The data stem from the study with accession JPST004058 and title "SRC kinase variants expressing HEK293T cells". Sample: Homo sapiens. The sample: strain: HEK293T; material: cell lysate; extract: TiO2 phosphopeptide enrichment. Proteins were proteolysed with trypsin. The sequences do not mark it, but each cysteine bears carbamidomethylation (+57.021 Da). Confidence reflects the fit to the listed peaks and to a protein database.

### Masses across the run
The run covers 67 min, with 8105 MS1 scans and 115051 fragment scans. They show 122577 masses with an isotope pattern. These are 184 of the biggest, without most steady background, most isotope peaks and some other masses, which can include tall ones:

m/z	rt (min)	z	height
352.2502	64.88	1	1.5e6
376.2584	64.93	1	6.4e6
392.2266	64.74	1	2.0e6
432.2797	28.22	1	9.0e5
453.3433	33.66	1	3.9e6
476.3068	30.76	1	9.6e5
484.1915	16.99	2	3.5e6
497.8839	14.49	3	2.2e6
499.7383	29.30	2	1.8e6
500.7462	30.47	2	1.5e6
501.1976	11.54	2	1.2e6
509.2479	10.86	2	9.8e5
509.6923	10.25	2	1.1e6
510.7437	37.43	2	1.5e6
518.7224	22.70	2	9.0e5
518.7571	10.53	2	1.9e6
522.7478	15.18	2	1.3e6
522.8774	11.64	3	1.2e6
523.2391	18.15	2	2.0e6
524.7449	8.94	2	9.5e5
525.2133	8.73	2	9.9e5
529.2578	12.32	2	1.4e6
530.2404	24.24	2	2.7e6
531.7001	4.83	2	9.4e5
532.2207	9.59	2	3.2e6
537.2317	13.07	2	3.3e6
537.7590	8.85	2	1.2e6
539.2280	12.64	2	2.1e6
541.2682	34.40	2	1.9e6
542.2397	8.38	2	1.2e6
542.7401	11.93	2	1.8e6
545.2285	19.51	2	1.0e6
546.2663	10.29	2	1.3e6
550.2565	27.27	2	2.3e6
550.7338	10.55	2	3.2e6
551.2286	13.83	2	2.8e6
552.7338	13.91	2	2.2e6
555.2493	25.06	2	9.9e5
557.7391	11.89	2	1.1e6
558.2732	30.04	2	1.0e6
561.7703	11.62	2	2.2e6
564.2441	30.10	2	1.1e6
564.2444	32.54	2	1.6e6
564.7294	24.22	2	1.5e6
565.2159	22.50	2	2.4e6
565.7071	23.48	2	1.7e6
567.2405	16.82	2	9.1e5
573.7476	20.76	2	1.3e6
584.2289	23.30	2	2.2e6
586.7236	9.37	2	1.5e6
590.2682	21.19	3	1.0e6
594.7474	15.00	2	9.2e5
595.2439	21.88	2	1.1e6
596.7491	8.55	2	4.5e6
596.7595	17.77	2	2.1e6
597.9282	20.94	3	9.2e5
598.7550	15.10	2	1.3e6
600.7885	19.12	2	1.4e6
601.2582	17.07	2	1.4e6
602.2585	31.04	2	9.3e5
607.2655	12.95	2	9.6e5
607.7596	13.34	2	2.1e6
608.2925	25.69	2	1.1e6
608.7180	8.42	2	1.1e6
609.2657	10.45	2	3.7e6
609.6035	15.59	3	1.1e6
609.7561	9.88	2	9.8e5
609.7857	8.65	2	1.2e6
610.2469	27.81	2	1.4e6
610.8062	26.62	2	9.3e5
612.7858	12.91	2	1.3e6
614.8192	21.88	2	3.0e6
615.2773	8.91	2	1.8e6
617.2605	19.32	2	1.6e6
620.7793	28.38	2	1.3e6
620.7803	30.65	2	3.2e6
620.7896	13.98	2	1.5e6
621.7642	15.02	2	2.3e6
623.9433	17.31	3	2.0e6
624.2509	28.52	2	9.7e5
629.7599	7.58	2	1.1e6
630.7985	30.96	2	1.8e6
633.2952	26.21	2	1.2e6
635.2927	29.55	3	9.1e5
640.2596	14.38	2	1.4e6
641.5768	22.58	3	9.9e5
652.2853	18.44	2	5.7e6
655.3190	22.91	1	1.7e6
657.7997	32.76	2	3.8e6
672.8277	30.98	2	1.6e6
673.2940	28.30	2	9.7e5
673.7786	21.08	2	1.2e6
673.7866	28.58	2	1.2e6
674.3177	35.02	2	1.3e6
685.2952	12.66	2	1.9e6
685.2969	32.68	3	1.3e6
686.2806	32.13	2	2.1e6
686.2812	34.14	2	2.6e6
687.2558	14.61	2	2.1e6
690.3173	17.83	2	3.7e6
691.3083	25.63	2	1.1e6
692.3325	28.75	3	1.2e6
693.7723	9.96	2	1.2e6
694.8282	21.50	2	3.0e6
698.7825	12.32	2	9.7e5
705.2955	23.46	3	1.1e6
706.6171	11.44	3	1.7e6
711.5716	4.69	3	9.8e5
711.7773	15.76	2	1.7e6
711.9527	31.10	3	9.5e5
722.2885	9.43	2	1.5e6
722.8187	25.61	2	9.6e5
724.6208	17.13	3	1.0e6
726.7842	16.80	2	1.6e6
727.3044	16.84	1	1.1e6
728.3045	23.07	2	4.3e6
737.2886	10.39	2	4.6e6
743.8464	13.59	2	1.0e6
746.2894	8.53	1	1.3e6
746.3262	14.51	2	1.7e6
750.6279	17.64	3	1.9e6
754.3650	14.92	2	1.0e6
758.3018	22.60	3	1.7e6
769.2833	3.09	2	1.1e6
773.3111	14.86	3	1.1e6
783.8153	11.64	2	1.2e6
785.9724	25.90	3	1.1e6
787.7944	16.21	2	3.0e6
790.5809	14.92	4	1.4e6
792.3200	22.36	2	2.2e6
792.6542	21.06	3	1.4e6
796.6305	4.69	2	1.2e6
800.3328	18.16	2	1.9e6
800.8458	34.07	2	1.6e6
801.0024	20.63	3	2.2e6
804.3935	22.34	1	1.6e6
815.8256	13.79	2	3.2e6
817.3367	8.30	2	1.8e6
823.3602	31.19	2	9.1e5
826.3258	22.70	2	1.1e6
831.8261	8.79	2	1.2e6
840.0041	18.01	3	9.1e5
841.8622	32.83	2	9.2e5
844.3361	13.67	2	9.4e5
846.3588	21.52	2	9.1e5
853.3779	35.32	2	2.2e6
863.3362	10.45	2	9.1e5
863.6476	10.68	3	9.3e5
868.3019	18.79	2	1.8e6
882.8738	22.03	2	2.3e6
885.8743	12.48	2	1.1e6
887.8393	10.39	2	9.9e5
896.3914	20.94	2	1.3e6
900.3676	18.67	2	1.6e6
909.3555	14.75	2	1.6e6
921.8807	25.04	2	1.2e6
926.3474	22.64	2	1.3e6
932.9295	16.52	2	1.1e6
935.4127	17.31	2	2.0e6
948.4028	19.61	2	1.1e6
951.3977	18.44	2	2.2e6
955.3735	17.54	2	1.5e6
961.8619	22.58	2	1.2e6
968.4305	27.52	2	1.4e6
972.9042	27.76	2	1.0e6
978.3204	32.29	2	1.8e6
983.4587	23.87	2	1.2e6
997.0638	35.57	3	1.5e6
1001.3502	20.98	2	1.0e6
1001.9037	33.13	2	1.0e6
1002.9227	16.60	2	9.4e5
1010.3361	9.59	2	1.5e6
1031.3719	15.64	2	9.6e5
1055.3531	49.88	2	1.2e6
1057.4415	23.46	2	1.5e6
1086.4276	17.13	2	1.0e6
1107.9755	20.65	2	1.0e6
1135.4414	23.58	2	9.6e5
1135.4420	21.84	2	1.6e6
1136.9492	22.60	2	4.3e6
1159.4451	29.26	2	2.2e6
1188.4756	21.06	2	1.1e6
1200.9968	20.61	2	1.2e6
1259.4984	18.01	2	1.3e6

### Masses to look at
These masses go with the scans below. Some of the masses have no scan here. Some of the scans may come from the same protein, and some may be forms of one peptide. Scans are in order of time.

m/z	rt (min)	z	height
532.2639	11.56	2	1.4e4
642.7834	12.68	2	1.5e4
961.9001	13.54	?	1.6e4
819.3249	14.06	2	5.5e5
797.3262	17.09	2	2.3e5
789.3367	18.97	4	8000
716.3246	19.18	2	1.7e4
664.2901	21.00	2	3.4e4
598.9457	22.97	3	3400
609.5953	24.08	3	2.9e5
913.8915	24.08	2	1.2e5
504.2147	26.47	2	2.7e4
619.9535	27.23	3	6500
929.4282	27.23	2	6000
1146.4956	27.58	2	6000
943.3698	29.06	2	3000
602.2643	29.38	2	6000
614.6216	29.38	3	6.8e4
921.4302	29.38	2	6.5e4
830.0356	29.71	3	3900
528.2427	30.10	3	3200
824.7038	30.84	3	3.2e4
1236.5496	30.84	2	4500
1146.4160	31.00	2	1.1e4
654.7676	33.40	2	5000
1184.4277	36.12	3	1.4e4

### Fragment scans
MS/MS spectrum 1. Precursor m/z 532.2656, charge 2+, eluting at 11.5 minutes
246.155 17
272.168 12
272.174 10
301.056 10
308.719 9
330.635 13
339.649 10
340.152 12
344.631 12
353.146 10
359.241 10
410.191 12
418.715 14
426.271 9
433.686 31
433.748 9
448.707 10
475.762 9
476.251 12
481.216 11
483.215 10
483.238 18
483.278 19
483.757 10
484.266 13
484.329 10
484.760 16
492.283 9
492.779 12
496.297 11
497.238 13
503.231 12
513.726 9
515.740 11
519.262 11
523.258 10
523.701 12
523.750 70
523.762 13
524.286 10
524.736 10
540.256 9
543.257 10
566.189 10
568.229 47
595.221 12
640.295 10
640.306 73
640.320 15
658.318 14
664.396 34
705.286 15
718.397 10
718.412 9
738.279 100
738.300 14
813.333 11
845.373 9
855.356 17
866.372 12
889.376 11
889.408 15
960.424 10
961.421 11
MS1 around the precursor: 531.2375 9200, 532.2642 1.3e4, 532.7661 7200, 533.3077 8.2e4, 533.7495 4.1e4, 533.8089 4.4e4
Candidate sequences:
- RY(ph)PAHLAR [firm]
Protein: dCTP pyrophosphatase 1 (DCTPP1, Q9H773)
Assignments:
m/z 246.155: y2
m/z 344.631: b5-NH3++
m/z 353.146: b5++
m/z 359.241: y3
m/z 483.278: parent-H3PO4++
m/z 496.297: y4
m/z 523.258: parent-H2O++
m/z 523.750: parent-NH3++
m/z 568.229: b4
m/z 664.396: y6
m/z 705.286: b5
m/z 889.408: b7

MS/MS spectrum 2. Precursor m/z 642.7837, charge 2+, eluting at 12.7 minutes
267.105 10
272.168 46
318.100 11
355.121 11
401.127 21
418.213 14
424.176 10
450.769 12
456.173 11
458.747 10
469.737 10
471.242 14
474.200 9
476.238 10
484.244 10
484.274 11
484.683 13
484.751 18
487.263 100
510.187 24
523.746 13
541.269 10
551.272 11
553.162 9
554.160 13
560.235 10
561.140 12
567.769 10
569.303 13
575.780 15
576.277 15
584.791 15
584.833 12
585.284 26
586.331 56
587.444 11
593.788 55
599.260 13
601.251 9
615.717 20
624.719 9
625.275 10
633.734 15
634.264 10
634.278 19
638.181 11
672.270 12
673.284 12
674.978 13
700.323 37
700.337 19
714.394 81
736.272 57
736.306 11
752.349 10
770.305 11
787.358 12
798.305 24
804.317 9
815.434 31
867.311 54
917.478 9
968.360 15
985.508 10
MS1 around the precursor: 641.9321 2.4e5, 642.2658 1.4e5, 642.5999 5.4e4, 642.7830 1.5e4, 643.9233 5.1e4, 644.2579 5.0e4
Candidate sequences:
- S(ph)NSTTQVSQPR [tentative]
- SNS(ph)TTQVSQPR [speculative]
- SNST(ph)TQVSQPR [speculative]
Protein: Centrosomal protein of 131 kDa (CEP131, Q9UPN4)
Assignments, assuming the first:
m/z 458.747: y8++
m/z 487.263: y4
m/z 553.162: b5-H2O
m/z 569.303: y5-NH3
m/z 586.331: y5
m/z 700.323: b7-H3PO4
m/z 714.394: y6
m/z 770.305: a7
m/z 787.358: b8-H3PO4
m/z 798.305: b7
m/z 815.434: y7
m/z 985.508: y9-H2O

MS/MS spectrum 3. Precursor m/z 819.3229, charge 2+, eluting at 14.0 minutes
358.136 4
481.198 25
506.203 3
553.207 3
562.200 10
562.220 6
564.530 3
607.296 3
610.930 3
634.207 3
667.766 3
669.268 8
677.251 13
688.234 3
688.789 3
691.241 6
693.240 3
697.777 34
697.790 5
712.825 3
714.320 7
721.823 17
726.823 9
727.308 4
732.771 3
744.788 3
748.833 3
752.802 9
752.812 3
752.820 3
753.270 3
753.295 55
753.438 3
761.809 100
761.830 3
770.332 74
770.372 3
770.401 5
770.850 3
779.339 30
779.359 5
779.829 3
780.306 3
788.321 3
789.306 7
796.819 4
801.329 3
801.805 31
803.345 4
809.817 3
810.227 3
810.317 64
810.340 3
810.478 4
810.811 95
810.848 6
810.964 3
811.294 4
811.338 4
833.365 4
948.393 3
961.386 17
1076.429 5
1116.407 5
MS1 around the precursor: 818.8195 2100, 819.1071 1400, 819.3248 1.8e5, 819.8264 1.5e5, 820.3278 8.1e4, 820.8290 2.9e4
Candidate sequences:
- DQGGFGDRNEY(ph)GSR [good]
Protein: Far upstream element-binding protein 2 (KHSRP, Q92945)
Assignments:
m/z 358.136: b4
m/z 481.198: y7++
m/z 562.200: y4
m/z 562.220: b6
m/z 669.268: y11++
m/z 677.251: b7
m/z 691.241: y5
m/z 697.777: y12++
m/z 752.802: y13-H2O++
m/z 753.295: y13-NH3++
m/z 761.809: y13++
m/z 770.332: parent-H3PO4++
m/z 810.317: parent-H2O++
m/z 810.811: parent-NH3++
m/z 961.386: y7
m/z 1076.429: b10
m/z 1116.407: y9-NH3

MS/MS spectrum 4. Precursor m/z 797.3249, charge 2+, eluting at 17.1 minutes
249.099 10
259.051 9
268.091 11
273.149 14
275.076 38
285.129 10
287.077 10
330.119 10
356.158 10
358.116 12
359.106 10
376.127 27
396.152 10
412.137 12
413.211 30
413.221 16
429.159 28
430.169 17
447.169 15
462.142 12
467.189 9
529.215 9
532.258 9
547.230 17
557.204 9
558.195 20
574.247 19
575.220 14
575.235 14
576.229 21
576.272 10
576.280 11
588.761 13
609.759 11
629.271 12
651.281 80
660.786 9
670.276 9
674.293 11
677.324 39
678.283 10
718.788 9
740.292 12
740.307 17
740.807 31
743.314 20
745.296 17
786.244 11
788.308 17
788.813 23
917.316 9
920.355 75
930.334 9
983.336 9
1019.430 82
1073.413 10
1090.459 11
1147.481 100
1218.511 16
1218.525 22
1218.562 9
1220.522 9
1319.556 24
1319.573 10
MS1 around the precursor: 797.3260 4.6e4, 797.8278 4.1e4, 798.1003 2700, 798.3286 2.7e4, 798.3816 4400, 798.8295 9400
Candidate sequences:
- NCTAGAVY(ph)TYHEK [firm]
Protein: Nitric oxide synthase-interacting protein (NOSIP, Q9Y314)
Assignments:
m/z 275.076: b2
m/z 358.116: b3-H2O
m/z 359.106: b3-NH3
m/z 376.127: b3
m/z 413.211: y3
m/z 429.159: b4-H2O
m/z 430.169: int YHE
m/z 447.169: b4
m/z 547.230: a6
m/z 557.204: b6-H2O
m/z 558.195: b6-NH3
m/z 574.247: y9++
m/z 575.220: b6
m/z 576.280: y4
m/z 609.759: y10++
m/z 651.281: y11-H2O++
m/z 674.293: b7
m/z 677.324: y5
m/z 740.307: y12++
m/z 788.308: parent-H2O++
m/z 788.813: parent-NH3++
m/z 917.316: b8
m/z 920.355: y6
m/z 1019.430: y7
m/z 1073.413: y8-NH3
m/z 1090.459: y8
m/z 1147.481: y9
m/z 1218.525: y10
m/z 1319.573: y11

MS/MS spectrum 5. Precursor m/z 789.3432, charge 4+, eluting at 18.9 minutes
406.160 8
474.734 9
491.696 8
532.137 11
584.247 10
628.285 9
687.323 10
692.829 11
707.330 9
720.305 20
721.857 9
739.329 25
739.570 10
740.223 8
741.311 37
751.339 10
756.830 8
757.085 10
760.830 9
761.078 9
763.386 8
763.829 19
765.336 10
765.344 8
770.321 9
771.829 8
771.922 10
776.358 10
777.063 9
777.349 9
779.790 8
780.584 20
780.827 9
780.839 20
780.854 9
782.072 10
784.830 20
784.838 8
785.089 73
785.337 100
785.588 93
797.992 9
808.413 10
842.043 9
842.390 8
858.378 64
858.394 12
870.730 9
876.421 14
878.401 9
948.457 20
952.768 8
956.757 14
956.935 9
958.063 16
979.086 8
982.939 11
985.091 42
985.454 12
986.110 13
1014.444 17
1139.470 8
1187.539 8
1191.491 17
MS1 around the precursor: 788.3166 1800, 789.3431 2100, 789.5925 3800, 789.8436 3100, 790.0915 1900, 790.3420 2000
Candidate sequences:
- NSSY(ph)VHGGVDASGKPQEAVY(ph)GQNDIHHK [fair]
- NS(ph)SYVHGGVDASGKPQEAVY(ph)GQNDIHHK [speculative]
Protein: Ras GTPase-activating protein-binding protein 2 (G3BP2, Q9UN86), if the peptide is right
Assignments, assuming the first:
m/z 474.734: y8++
m/z 532.137: b4
m/z 720.305: b14++
m/z 760.830: y27++++
m/z 761.078: y27++++ iso1
m/z 763.386: y6
m/z 777.349: y21+++
m/z 784.838: parent-H2O++++
m/z 785.089: parent-NH3++++
m/z 785.337: parent-NH3++++ iso1
m/z 785.588: parent-NH3++++ iso2
m/z 797.992: b22+++
m/z 842.043: y23+++
m/z 858.378: y14++
m/z 948.457: y8
m/z 985.091: y26+++
m/z 985.454: y17-H2O++
m/z 1191.491: y9

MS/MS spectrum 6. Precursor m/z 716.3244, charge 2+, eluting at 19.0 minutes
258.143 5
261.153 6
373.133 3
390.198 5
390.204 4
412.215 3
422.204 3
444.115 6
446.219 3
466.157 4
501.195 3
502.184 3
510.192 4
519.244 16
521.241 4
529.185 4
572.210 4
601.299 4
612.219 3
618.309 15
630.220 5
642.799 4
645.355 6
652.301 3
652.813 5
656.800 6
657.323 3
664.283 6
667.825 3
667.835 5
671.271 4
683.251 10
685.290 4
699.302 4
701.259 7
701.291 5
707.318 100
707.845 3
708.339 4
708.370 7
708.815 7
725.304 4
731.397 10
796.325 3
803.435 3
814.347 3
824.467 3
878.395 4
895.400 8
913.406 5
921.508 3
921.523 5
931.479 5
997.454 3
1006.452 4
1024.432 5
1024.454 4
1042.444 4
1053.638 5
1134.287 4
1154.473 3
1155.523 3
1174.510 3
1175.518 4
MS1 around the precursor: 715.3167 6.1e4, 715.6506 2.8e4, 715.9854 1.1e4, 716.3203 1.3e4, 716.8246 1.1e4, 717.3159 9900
Candidate sequences:
- EKY(ph)EAIVEENK [firm]
Protein: c-Myc-binding protein (MYCBP, Q99417)
Assignments:
m/z 258.143: b2
m/z 261.153: y2
m/z 390.198: y3
m/z 444.115: int Y(ph)EA
m/z 519.244: y4
m/z 572.210: int KY(ph)EA
m/z 618.309: y5
m/z 630.220: b4
m/z 642.799: y10-H2O++
m/z 683.251: b5-H2O
m/z 701.259: b5
m/z 707.318: parent-H2O++
m/z 731.397: y6
m/z 796.325: b6-H2O
m/z 814.347: b6
m/z 895.400: b7-H2O
m/z 913.406: b7
m/z 931.479: y8
m/z 1024.432: b8-H2O
m/z 1042.444: b8
m/z 1154.473: b9-NH3
m/z 1174.510: y9
m/z 1175.518: y9 iso1

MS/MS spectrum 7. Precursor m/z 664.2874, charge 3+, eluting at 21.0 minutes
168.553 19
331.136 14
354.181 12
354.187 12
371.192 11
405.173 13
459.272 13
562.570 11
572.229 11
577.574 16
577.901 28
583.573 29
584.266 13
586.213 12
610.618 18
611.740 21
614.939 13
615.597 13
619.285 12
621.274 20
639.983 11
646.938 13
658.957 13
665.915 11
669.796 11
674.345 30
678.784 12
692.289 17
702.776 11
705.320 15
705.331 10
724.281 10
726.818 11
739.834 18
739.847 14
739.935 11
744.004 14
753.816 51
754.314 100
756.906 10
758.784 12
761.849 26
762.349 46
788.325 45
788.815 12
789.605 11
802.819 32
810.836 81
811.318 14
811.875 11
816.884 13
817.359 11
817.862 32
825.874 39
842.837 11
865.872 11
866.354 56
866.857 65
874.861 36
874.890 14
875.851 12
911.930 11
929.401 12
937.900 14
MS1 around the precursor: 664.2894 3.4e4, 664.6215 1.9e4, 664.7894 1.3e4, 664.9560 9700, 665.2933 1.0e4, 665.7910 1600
Candidate sequences:
- EIQNGNLHES(ph)DSESVPR [tentative]
- EIQNGNLHESDSES(ph)VPR [speculative]
- EIQNGNLHESDS(ph)ESVPR [speculative]
Protein: Kinectin (KTN1, Q86UP2)
Assignments, assuming the first:
m/z 371.192: b3
m/z 611.740: y10++
m/z 619.285: y11-H3PO4++
m/z 621.274: y16+++
m/z 674.345: y6
m/z 702.776: b12++
m/z 753.816: y13++
m/z 758.784: b13-NH3++
m/z 761.849: y14-H3PO4++
m/z 762.349: y14-H3PO4++ iso1
m/z 810.836: y14++
m/z 825.874: y15-H3PO4++
m/z 865.872: y15-H2O++
m/z 866.354: y15-NH3++
m/z 866.857: y15-NH3++ iso1
m/z 874.861: y15++

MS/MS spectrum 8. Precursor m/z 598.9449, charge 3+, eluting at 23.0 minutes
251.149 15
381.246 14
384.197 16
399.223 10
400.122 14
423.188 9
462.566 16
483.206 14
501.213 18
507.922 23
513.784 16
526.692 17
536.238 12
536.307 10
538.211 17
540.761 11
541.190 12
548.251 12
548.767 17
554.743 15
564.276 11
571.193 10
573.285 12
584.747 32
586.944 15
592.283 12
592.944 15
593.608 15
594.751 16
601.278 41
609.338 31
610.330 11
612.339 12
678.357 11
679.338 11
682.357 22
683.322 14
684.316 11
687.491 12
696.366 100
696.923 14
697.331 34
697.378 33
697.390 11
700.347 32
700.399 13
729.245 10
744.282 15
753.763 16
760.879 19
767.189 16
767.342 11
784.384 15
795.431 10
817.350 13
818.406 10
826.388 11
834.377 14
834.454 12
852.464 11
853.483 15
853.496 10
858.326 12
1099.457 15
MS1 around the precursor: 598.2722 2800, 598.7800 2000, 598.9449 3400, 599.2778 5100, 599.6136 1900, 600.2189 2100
Candidate sequences:
- CNKPTVY(ph)GVSPIHDK [firm]
Protein: Tyrosine-protein kinase ABL2 (ABL2, P42684)
Assignments:
m/z 483.206: b4-NH3
m/z 548.251: y9++
m/z 573.285: a5
m/z 584.747: b10-H2O++
m/z 592.944: parent-H2O+++
m/z 601.278: b5
m/z 609.338: y5
m/z 678.357: y6-H2O
m/z 679.338: y6-NH3
m/z 683.322: b6-NH3
m/z 696.366: y6
m/z 700.347: b6
m/z 760.879: y13++
m/z 767.342: b13++
m/z 795.431: y7
m/z 834.454: y8-H2O
m/z 852.464: y8
m/z 1099.457: b9

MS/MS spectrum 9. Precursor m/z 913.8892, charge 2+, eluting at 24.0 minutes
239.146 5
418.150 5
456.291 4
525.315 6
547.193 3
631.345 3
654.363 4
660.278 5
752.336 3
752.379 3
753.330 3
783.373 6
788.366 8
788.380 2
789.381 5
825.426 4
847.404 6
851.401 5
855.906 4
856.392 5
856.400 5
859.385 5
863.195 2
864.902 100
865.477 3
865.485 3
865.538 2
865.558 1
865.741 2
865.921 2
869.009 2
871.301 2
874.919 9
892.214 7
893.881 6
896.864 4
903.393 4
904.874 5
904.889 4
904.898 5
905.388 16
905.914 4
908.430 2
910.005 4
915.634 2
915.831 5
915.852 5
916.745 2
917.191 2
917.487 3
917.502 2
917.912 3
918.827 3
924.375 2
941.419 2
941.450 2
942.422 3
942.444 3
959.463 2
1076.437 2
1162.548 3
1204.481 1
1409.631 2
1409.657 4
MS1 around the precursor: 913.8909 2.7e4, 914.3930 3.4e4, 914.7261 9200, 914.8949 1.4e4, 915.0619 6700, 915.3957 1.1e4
Candidate sequences:
- RVSIS(ph)EGDDKIEY(ph)R [firm]
Protein: rRNA 2'-O-methyltransferase fibrillarin (FBL, P22087)
Assignments:
m/z 239.146: b2-NH3
m/z 418.150: y2
m/z 456.291: b4
m/z 525.315: b5-H3PO4
m/z 547.193: y3
m/z 654.363: b6-H3PO4
m/z 660.278: y4
m/z 752.336: b6
m/z 788.366: y5
m/z 864.902: parent-H3PO4++
m/z 903.393: y6
m/z 904.889: parent-H2O++
m/z 905.388: parent-NH3++
m/z 924.375: b8
m/z 941.419: b9-H3PO4
m/z 1204.481: y9
m/z 1409.631: b12

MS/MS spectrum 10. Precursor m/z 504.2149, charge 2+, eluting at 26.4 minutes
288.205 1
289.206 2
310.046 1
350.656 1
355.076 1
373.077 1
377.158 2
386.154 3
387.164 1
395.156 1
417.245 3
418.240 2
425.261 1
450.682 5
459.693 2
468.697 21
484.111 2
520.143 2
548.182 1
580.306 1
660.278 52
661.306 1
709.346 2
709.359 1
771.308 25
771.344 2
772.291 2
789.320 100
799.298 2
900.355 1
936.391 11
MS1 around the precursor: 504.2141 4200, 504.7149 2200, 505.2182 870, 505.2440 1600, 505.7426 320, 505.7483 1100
Candidate sequences:
- AFEY(ph)EIR [firm]
Protein: Mitotic checkpoint serine/threonine-protein kinase BUB1 beta (BUB1B, O60566)
Assignments:
m/z 288.205: y2
m/z 386.154: y5-H2O++
m/z 417.245: y3
m/z 459.693: y6-H2O++
m/z 468.697: y6++
m/z 660.278: y4
m/z 771.308: y5-H2O
m/z 772.291: y5-NH3
m/z 789.320: y5
m/z 936.391: y6

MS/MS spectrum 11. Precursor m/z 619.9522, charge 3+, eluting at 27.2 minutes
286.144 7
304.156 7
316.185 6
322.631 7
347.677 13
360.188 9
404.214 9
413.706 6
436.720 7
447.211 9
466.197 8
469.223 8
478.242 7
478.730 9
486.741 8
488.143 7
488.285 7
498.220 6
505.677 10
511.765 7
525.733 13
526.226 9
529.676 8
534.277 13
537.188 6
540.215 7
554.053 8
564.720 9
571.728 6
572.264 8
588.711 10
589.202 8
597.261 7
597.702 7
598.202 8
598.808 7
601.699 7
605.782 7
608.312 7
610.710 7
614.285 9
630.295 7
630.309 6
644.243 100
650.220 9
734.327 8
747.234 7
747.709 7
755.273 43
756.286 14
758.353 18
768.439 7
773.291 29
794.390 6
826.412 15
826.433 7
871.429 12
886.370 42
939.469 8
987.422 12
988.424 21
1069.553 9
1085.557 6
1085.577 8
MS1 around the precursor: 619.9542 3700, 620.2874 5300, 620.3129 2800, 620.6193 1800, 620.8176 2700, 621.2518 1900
Candidate sequences:
- M(ox)KPQEQLTLEPY(ph)ER [firm]
Protein: rRNA 2'-O-methyltransferase fibrillarin (FBL, P22087)
Assignments:
m/z 304.156: y2
m/z 322.631: y4++
m/z 486.741: b8++
m/z 534.277: b9-H2O++
m/z 598.808: b10-H2O++
m/z 605.782: y9-H2O++
m/z 614.285: parent-NH3+++
m/z 630.295: b5
m/z 644.243: y4
m/z 734.327: y11-H2O++
m/z 755.273: y5-H2O
m/z 758.353: b6
m/z 773.291: y5
m/z 871.429: b7
m/z 886.370: y6
m/z 987.422: y7
m/z 1085.557: b9

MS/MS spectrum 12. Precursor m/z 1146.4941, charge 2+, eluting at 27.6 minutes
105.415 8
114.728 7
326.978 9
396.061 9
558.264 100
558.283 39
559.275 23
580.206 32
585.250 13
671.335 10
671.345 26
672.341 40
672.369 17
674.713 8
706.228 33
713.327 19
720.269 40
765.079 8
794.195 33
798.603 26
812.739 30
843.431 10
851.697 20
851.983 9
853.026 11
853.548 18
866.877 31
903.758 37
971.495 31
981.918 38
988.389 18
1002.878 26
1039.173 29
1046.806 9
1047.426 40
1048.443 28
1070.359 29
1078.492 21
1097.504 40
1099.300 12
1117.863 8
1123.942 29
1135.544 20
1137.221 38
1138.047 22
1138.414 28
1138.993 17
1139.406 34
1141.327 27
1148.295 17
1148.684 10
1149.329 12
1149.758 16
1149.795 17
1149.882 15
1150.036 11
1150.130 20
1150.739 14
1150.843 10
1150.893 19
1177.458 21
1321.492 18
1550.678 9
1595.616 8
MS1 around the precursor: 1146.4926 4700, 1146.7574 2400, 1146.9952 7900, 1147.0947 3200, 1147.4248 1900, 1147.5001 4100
Candidate sequences:
- TPQQEETTYY(ph)QTALPGNDR [speculative]
- TPQQEETTY(ph)YQTALPGNDR [speculative]
- T(ph)PQQEETTYYQTALPGNDR [speculative]
- TPQQEETT(ph)YYQTALPGNDR [speculative]
Protein: Ubiquitin carboxyl-terminal hydrolase 25 (USP25, Q9UHP3)
Assignments, assuming the first:
m/z 558.264: y5
m/z 671.345: y6
m/z 843.431: y8
m/z 971.495: y9
m/z 1047.426: y17++
m/z 1097.504: parent-H3PO4++
m/z 1321.492: b10

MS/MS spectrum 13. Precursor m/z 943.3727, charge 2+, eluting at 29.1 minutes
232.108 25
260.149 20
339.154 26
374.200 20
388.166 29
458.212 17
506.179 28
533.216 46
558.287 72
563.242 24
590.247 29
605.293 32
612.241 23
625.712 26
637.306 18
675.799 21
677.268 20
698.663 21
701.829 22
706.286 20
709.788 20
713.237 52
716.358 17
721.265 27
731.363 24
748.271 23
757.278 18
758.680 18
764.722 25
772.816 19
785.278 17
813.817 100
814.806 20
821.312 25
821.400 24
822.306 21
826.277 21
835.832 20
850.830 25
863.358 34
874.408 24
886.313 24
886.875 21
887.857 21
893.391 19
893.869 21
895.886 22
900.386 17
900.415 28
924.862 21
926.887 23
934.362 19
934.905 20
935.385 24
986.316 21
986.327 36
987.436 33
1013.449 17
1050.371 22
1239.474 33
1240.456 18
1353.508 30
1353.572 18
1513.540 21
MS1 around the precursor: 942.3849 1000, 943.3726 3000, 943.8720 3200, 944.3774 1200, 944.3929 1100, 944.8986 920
Candidate sequences:
- CVICGGPGVSDAYY(ph)CK [fair]
- CVICGGPGVSDAY(ph)YCK [speculative]
Protein: PHD finger-like domain-containing protein 5A (PHF5A, Q7RTV0)
Assignments, assuming the first:
m/z 232.108: a2
m/z 388.166: int ICGG
m/z 533.216: b4
m/z 590.247: b5
m/z 677.268: y12++
m/z 713.237: y4
m/z 748.271: y13-H2O++
m/z 757.278: y13++
m/z 813.817: y14++
m/z 863.358: y15++
m/z 900.415: b9
m/z 934.362: parent-H2O++
m/z 986.327: y7
m/z 987.436: b10
m/z 1239.474: y10
m/z 1353.508: y12
m/z 1513.540: y13

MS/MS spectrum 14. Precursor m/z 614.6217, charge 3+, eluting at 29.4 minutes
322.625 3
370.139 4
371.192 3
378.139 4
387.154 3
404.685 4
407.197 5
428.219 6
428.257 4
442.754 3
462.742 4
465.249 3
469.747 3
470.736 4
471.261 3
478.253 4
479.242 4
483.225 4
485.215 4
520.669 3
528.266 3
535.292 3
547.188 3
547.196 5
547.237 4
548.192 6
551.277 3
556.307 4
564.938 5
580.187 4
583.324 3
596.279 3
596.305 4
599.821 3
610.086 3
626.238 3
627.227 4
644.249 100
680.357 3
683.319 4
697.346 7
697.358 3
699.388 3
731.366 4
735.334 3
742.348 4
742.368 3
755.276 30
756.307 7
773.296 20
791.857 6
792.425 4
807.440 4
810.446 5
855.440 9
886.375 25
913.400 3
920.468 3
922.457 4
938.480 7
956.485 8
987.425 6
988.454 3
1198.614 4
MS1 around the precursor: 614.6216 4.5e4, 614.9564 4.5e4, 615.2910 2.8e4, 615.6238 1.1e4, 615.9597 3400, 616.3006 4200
Relative to scan 11, the neutral mass is about 15.99 Da lighter. The peaks in common include scan 11's y4, y4++, y5, y6 and y7. Moved by the same mass: that scan's b6 to 742.348, b7 to 855.440.
Candidate sequences:
- MKPQEQLTLEPY(ph)ER [firm]
Protein: rRNA 2'-O-methyltransferase fibrillarin (FBL, P22087)
Assignments:
m/z 322.625: y4++
m/z 371.192: int EQL
m/z 378.139: y5-H2O++
m/z 387.154: y5++
m/z 428.219: b7++
m/z 469.747: b8-H2O++
m/z 485.215: y7-H2O++
m/z 535.292: b9++
m/z 547.188: y3
m/z 596.279: b5-H2O
m/z 596.305: int PQEQL
m/z 599.821: b10++
m/z 626.238: y4-H2O
m/z 627.227: y4-NH3
m/z 644.249: y4
m/z 742.348: b6
m/z 755.276: y5-H2O
m/z 773.296: y5
m/z 791.857: y12++
m/z 855.440: b7
m/z 886.375: y6
m/z 938.480: b8-H2O
m/z 956.485: b8
m/z 987.425: y7
m/z 1198.614: b10

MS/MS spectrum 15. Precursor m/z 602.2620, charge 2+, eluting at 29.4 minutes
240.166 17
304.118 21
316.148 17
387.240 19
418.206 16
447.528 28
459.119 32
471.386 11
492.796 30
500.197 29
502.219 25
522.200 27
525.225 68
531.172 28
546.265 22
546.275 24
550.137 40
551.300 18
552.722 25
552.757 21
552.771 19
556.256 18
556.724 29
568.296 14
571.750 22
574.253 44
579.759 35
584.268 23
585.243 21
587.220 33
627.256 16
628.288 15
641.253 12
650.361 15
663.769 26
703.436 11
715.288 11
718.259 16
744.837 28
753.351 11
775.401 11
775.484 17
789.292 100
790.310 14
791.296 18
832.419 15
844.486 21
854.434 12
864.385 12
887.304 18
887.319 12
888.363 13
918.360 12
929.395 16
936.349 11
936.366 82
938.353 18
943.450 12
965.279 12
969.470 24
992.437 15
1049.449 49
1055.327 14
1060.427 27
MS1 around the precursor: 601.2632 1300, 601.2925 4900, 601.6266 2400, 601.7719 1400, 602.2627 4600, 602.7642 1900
Candidate sequences:
- GPLFY(ph)GAGGER [firm]
Protein: Serine/threonine-protein phosphatase 2A regulatory subunit B'' subunit beta (PPP2R3B, Q9Y5P8)
Assignments:
m/z 418.206: y4
m/z 525.225: y9++
m/z 546.265: y6
m/z 715.288: b6
m/z 789.292: y7
m/z 918.360: y8-H2O
m/z 936.366: y8
m/z 1049.449: y9

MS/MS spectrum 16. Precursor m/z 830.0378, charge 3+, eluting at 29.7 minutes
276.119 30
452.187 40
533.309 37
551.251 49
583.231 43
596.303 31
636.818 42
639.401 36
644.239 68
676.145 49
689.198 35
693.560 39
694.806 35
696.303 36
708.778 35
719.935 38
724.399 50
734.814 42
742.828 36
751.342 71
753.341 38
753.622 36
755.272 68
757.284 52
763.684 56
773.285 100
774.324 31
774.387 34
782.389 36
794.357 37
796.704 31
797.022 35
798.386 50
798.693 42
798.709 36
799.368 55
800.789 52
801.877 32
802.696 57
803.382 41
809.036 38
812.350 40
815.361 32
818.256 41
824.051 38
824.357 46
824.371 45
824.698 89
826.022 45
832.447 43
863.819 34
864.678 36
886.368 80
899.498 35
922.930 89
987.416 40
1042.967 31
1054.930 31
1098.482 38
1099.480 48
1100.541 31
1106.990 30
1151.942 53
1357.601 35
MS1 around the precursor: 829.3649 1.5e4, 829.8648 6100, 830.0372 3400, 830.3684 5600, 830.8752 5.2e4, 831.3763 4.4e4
Relative to scan 11, this peptide measures about 630.26 Da heavier. Recurring here: that scan's y4, y5, y6 and y7.
Candidate sequences:
- M(ox)QQENMKPQEQLTLEPY(ph)ER [good]
Protein: rRNA 2'-O-methyltransferase fibrillarin (FBL, P22087)
Assignments:
m/z 596.303: int PQEQL
m/z 644.239: y4
m/z 694.806: b11++
m/z 734.814: y11-NH3++
m/z 742.828: b12-NH3++
m/z 751.342: b12++
m/z 755.272: y5-H2O
m/z 773.285: y5
m/z 824.357: parent-NH3+++
m/z 824.698: parent-NH3+++ iso1
m/z 886.368: y6
m/z 922.930: b15++
m/z 987.416: y7
m/z 1042.967: y16++
m/z 1098.482: y17-NH3++
m/z 1106.990: y17++
m/z 1357.601: y10

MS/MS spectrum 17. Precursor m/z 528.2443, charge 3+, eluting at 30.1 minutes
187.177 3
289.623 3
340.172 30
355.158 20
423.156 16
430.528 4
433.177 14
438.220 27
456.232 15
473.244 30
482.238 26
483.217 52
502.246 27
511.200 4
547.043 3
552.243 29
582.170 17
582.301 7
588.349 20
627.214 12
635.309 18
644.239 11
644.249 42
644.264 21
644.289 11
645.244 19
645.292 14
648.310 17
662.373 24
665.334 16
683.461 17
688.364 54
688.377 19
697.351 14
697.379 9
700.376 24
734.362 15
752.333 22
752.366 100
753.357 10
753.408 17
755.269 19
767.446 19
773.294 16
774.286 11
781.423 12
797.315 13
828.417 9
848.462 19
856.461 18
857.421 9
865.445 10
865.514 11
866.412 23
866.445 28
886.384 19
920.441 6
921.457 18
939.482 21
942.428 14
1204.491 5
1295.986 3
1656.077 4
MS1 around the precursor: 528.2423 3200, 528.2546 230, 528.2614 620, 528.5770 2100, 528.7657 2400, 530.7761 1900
Compared with scan 14, the neutral mass is about 259.13 Da lighter. Shared peaks include scan 14's y4, y5 and y6. Moved by the same mass: scan 14's b6 to 483.217 (b4 here), b8 to 697.351 (b6 here), b10 to 939.482 (b8 here).
Candidate sequences:
- PQEQLTLEPY(ph)ER [fair]
Protein: rRNA 2'-O-methyltransferase fibrillarin (FBL, P22087) (or a close relative), if the peptide is right
Assignments:
m/z 355.158: b3
m/z 483.217: b4
m/z 627.214: y4-NH3
m/z 644.249: y4
m/z 697.351: b6
m/z 755.269: y5-H2O
m/z 773.294: y5
m/z 886.384: y6
m/z 921.457: b8-H2O
m/z 939.482: b8

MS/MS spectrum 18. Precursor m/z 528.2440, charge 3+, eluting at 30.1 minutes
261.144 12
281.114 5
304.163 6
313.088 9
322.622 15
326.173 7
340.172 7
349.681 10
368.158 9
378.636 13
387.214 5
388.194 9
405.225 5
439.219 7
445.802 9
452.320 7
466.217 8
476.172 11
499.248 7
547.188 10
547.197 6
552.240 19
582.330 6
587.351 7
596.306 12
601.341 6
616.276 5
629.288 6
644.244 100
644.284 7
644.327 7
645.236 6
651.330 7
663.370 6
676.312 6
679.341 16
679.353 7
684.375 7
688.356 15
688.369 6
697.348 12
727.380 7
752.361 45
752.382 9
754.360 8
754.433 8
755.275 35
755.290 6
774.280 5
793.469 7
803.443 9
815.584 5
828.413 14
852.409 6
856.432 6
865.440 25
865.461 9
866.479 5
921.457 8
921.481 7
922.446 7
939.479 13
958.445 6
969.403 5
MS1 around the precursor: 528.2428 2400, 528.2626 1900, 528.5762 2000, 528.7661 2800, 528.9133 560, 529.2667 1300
Compared with scan 14, the neutral mass is about 259.13 Da lighter. Shared peaks include scan 14's y3, y4 and y4++. Moved by the same mass: scan 14's b7 to 596.306 (b5 here), b8 to 697.348 (b6 here), b10 to 939.479 (b8 here).
Candidate sequences:
- PQEQLTLEPY(ph)ER [fair]
Protein: rRNA 2'-O-methyltransferase fibrillarin (FBL, P22087) (or a close relative), if the peptide is right
Assignments:
m/z 304.163: y2
m/z 322.622: y4++
m/z 378.636: y5-NH3++
m/z 499.248: int QEQL
m/z 547.188: y3
m/z 596.306: b5
m/z 644.244: y4
m/z 679.341: b6-H2O
m/z 697.348: b6
m/z 755.275: y5-H2O
m/z 921.457: b8-H2O
m/z 922.446: b8-NH3
m/z 939.479: b8
m/z 969.403: y7-H2O

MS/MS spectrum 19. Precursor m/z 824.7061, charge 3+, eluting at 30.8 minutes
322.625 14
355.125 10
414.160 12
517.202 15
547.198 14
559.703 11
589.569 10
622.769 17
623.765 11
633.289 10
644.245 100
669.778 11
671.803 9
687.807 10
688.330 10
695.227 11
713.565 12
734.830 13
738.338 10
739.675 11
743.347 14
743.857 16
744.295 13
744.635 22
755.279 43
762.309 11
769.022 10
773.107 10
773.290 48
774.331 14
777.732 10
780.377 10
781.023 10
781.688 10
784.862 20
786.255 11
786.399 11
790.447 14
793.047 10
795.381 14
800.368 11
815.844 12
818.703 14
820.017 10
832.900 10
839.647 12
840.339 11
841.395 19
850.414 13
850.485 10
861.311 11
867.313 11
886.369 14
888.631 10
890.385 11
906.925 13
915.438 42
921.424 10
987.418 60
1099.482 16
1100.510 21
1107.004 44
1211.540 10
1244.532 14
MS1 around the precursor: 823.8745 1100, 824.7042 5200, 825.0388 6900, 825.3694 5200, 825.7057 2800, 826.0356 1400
Relative to scan 16, the neutral mass is about 16.00 Da lighter. Recurring here: that scan's y4, y5, y6, y7 and y17++. Shifted by that mass, divided by the ion's charge: scan 16's b12++ to 743.347.
Candidate sequences:
- MQQENMKPQEQLTLEPY(ph)ER [firm]
Protein: rRNA 2'-O-methyltransferase fibrillarin (FBL, P22087)
Assignments:
m/z 322.625: y4++
m/z 517.202: b4
m/z 547.198: y3
m/z 622.769: b10++
m/z 644.245: y4
m/z 734.830: b12-NH3++
m/z 738.338: y17+++
m/z 743.347: b12++
m/z 744.295: b6-H2O
m/z 755.279: y5-H2O
m/z 773.290: y5
m/z 781.023: y18+++
m/z 784.862: b13-H2O++
m/z 818.703: parent-H2O+++
m/z 841.395: b14-H2O++
m/z 850.414: b14++
m/z 886.369: y6
m/z 890.385: b7
m/z 921.424: y14++
m/z 987.418: y7
m/z 1100.510: y8
m/z 1107.004: y17++
m/z 1211.540: y9-NH3
m/z 1244.532: b10

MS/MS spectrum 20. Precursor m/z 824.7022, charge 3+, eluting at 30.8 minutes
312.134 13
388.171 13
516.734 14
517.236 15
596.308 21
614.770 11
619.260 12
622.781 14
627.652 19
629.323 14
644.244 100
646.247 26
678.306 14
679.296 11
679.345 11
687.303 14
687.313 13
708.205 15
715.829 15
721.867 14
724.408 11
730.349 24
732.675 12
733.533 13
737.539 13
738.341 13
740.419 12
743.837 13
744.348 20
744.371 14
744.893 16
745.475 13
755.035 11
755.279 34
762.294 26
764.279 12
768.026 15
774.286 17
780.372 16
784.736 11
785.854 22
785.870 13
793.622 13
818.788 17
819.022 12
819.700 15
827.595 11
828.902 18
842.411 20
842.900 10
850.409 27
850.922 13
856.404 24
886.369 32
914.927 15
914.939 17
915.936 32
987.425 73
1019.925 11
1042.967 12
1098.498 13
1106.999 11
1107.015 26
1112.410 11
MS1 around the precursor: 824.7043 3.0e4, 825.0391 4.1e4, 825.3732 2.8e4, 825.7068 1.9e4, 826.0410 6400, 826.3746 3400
Same precursor as scan 19 and at about the same time. Recurring here: scan 19's b10++, b14++, y4, y6 and y17++.
Candidate sequences:
- MQQENMKPQEQLTLEPY(ph)ER [firm]
Protein: rRNA 2'-O-methyltransferase fibrillarin (FBL, P22087)
Assignments:
m/z 388.171: b3
m/z 622.781: b10++
m/z 644.244: y4
m/z 679.296: y10++
m/z 755.279: y5-H2O
m/z 762.294: b6
m/z 819.022: parent-NH3+++
m/z 850.409: b14++
m/z 886.369: y6
m/z 914.927: b15++
m/z 987.425: b8
m/z 1042.967: y16++
m/z 1098.498: y17-NH3++
m/z 1106.999: y17++

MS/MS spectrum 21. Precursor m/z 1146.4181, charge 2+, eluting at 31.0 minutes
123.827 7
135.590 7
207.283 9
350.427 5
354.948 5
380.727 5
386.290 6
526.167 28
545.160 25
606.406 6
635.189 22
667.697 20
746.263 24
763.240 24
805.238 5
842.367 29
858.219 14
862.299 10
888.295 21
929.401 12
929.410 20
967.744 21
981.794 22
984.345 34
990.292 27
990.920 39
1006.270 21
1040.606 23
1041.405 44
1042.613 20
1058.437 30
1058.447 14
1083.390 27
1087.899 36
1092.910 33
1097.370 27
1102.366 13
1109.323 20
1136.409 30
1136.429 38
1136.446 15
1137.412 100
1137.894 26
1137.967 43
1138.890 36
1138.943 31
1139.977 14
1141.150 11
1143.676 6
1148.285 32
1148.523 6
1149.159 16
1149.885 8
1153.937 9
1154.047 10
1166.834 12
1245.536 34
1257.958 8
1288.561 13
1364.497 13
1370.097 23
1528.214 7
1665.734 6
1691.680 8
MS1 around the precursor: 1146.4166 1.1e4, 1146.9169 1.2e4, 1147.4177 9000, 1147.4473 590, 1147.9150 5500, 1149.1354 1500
Candidate sequences:
- CAECNQY(ph)LDESCTCFVR [good]
Protein: Insulin gene enhancer protein ISL-1 (ISL1, P61371)
Assignments:
m/z 635.189: b5
m/z 763.240: b6
m/z 842.367: y6
m/z 929.401: y7
m/z 1006.270: b7
m/z 1041.405: y8-NH3
m/z 1058.437: y8
m/z 1137.412: parent-H2O++
m/z 1137.894: parent-NH3++

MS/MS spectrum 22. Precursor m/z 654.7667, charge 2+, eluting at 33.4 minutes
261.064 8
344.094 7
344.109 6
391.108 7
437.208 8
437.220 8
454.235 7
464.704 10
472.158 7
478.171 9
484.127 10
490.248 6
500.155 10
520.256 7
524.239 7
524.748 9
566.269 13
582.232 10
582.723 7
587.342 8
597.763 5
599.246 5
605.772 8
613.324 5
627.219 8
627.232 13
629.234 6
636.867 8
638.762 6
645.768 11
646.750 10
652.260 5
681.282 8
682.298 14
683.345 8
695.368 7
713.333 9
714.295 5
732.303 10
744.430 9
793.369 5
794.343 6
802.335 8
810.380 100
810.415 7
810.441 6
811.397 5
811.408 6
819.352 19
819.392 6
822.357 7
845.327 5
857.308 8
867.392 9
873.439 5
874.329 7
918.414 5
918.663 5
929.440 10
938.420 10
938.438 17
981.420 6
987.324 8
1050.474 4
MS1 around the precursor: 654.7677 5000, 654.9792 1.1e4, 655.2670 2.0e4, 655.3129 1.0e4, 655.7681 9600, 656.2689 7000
Candidate sequences:
- FY(ph)VHNDMFR [firm]
Protein: Ras GTPase-activating protein-binding protein 2 (G3BP2, Q9UN86)
Assignments:
m/z 391.108: b2
m/z 472.158: b3-H2O
m/z 605.772: parent-H3PO4++
m/z 627.232: b4
m/z 645.768: parent-H2O++
m/z 682.298: y5
m/z 802.335: y6-NH3
m/z 819.352: y6
m/z 918.414: y7
m/z 987.324: b7

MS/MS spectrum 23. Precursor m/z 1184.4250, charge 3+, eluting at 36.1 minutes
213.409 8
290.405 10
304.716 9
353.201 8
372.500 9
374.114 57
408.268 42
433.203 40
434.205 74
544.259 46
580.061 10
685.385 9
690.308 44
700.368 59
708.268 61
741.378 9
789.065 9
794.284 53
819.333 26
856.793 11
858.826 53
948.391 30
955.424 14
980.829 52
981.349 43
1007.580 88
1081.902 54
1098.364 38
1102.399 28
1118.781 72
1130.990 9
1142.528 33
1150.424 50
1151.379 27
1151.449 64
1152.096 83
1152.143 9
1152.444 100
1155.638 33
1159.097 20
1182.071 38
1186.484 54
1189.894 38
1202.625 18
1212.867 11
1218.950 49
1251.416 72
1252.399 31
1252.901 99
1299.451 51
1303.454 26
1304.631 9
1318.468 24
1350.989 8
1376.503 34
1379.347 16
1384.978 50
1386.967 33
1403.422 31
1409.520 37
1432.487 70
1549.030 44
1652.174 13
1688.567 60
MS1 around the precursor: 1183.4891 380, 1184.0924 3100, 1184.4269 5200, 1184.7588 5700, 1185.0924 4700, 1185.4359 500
Candidate sequences:
- YEDEVFGDS(ph)EPELDEES(ph)EDEVEEEQEER picked at isotope +1 [speculative]
- Y(ph)EDEVFGDSEPELDEES(ph)EDEVEEEQEER picked at isotope +1 [speculative]
Protein: Ras GTPase-activating protein-binding protein 2 (G3BP2, Q9UN86), if the peptide is right
Assignments, assuming the first:
m/z 433.203: y3
m/z 690.308: y5
m/z 794.284: y12++
m/z 819.333: y6
m/z 858.826: y13++
m/z 948.391: y7
m/z 980.829: y15++
m/z 1150.424: y18++
m/z 1151.449: parent-H3PO4+++
m/z 1251.416: b10

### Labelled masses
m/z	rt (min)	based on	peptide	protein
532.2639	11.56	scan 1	RY(ph)PAHLAR	DCTPP1
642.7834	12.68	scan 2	S(ph)NSTTQVSQPR (site uncertain)	CEP131
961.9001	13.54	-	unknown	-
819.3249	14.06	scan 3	DQGGFGDRNEY(ph)GSR	KHSRP
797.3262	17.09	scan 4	NCTAGAVY(ph)TYHEK	NOSIP
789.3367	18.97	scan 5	NSSY(ph)VHGGVDASGKPQEAVY(ph)GQNDIHHK (uncertain)	G3BP2, if the peptide is right
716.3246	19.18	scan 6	EKY(ph)EAIVEENK	MYCBP
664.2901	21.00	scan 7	EIQNGNLHES(ph)DSESVPR (site uncertain)	KTN1
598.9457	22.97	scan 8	CNKPTVY(ph)GVSPIHDK	ABL2
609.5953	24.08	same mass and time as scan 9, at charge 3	RVSIS(ph)EGDDKIEY(ph)R	FBL
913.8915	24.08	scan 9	RVSIS(ph)EGDDKIEY(ph)R	FBL
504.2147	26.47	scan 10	AFEY(ph)EIR	BUB1B
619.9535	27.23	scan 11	M(ox)KPQEQLTLEPY(ph)ER	FBL
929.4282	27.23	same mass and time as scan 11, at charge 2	M(ox)KPQEQLTLEPY(ph)ER	FBL
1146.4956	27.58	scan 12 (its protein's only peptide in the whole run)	TPQQEETTYY(ph)QTALPGNDR (site uncertain)	USP25 (rests on one peptide)
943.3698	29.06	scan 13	CVICGGPGVSDAYY(ph)CK (site uncertain)	PHF5A
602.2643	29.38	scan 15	GPLFY(ph)GAGGER	PPP2R3B
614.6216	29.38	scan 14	MKPQEQLTLEPY(ph)ER	FBL
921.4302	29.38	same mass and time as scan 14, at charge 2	MKPQEQLTLEPY(ph)ER	FBL
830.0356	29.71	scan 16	M(ox)QQENMKPQEQLTLEPY(ph)ER	FBL
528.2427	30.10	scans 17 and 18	PQEQLTLEPY(ph)ER (uncertain)	FBL (or a close relative), if the peptide is right
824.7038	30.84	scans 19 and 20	MQQENMKPQEQLTLEPY(ph)ER	FBL
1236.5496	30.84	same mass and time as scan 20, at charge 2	MQQENMKPQEQLTLEPY(ph)ER	FBL
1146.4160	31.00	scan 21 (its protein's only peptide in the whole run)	CAECNQY(ph)LDESCTCFVR	ISL1 (rests on one peptide)
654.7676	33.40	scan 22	FY(ph)VHNDMFR	G3BP2
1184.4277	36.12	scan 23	YEDEVFGDS(ph)EPELDEES(ph)EDEVEEEQEER picked at isotope +1 (only a guess)	G3BP2, if the peptide is right

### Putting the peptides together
- Scans 9, 11, 14, 16, 19 and 20: 3 peptides of rRNA 2'-O-methyltransferase fibrillarin (FBL, P22087). These scans cover residues 122-135 and 286-304 of its 321 residues. Scans 17 and 18 may belong here too.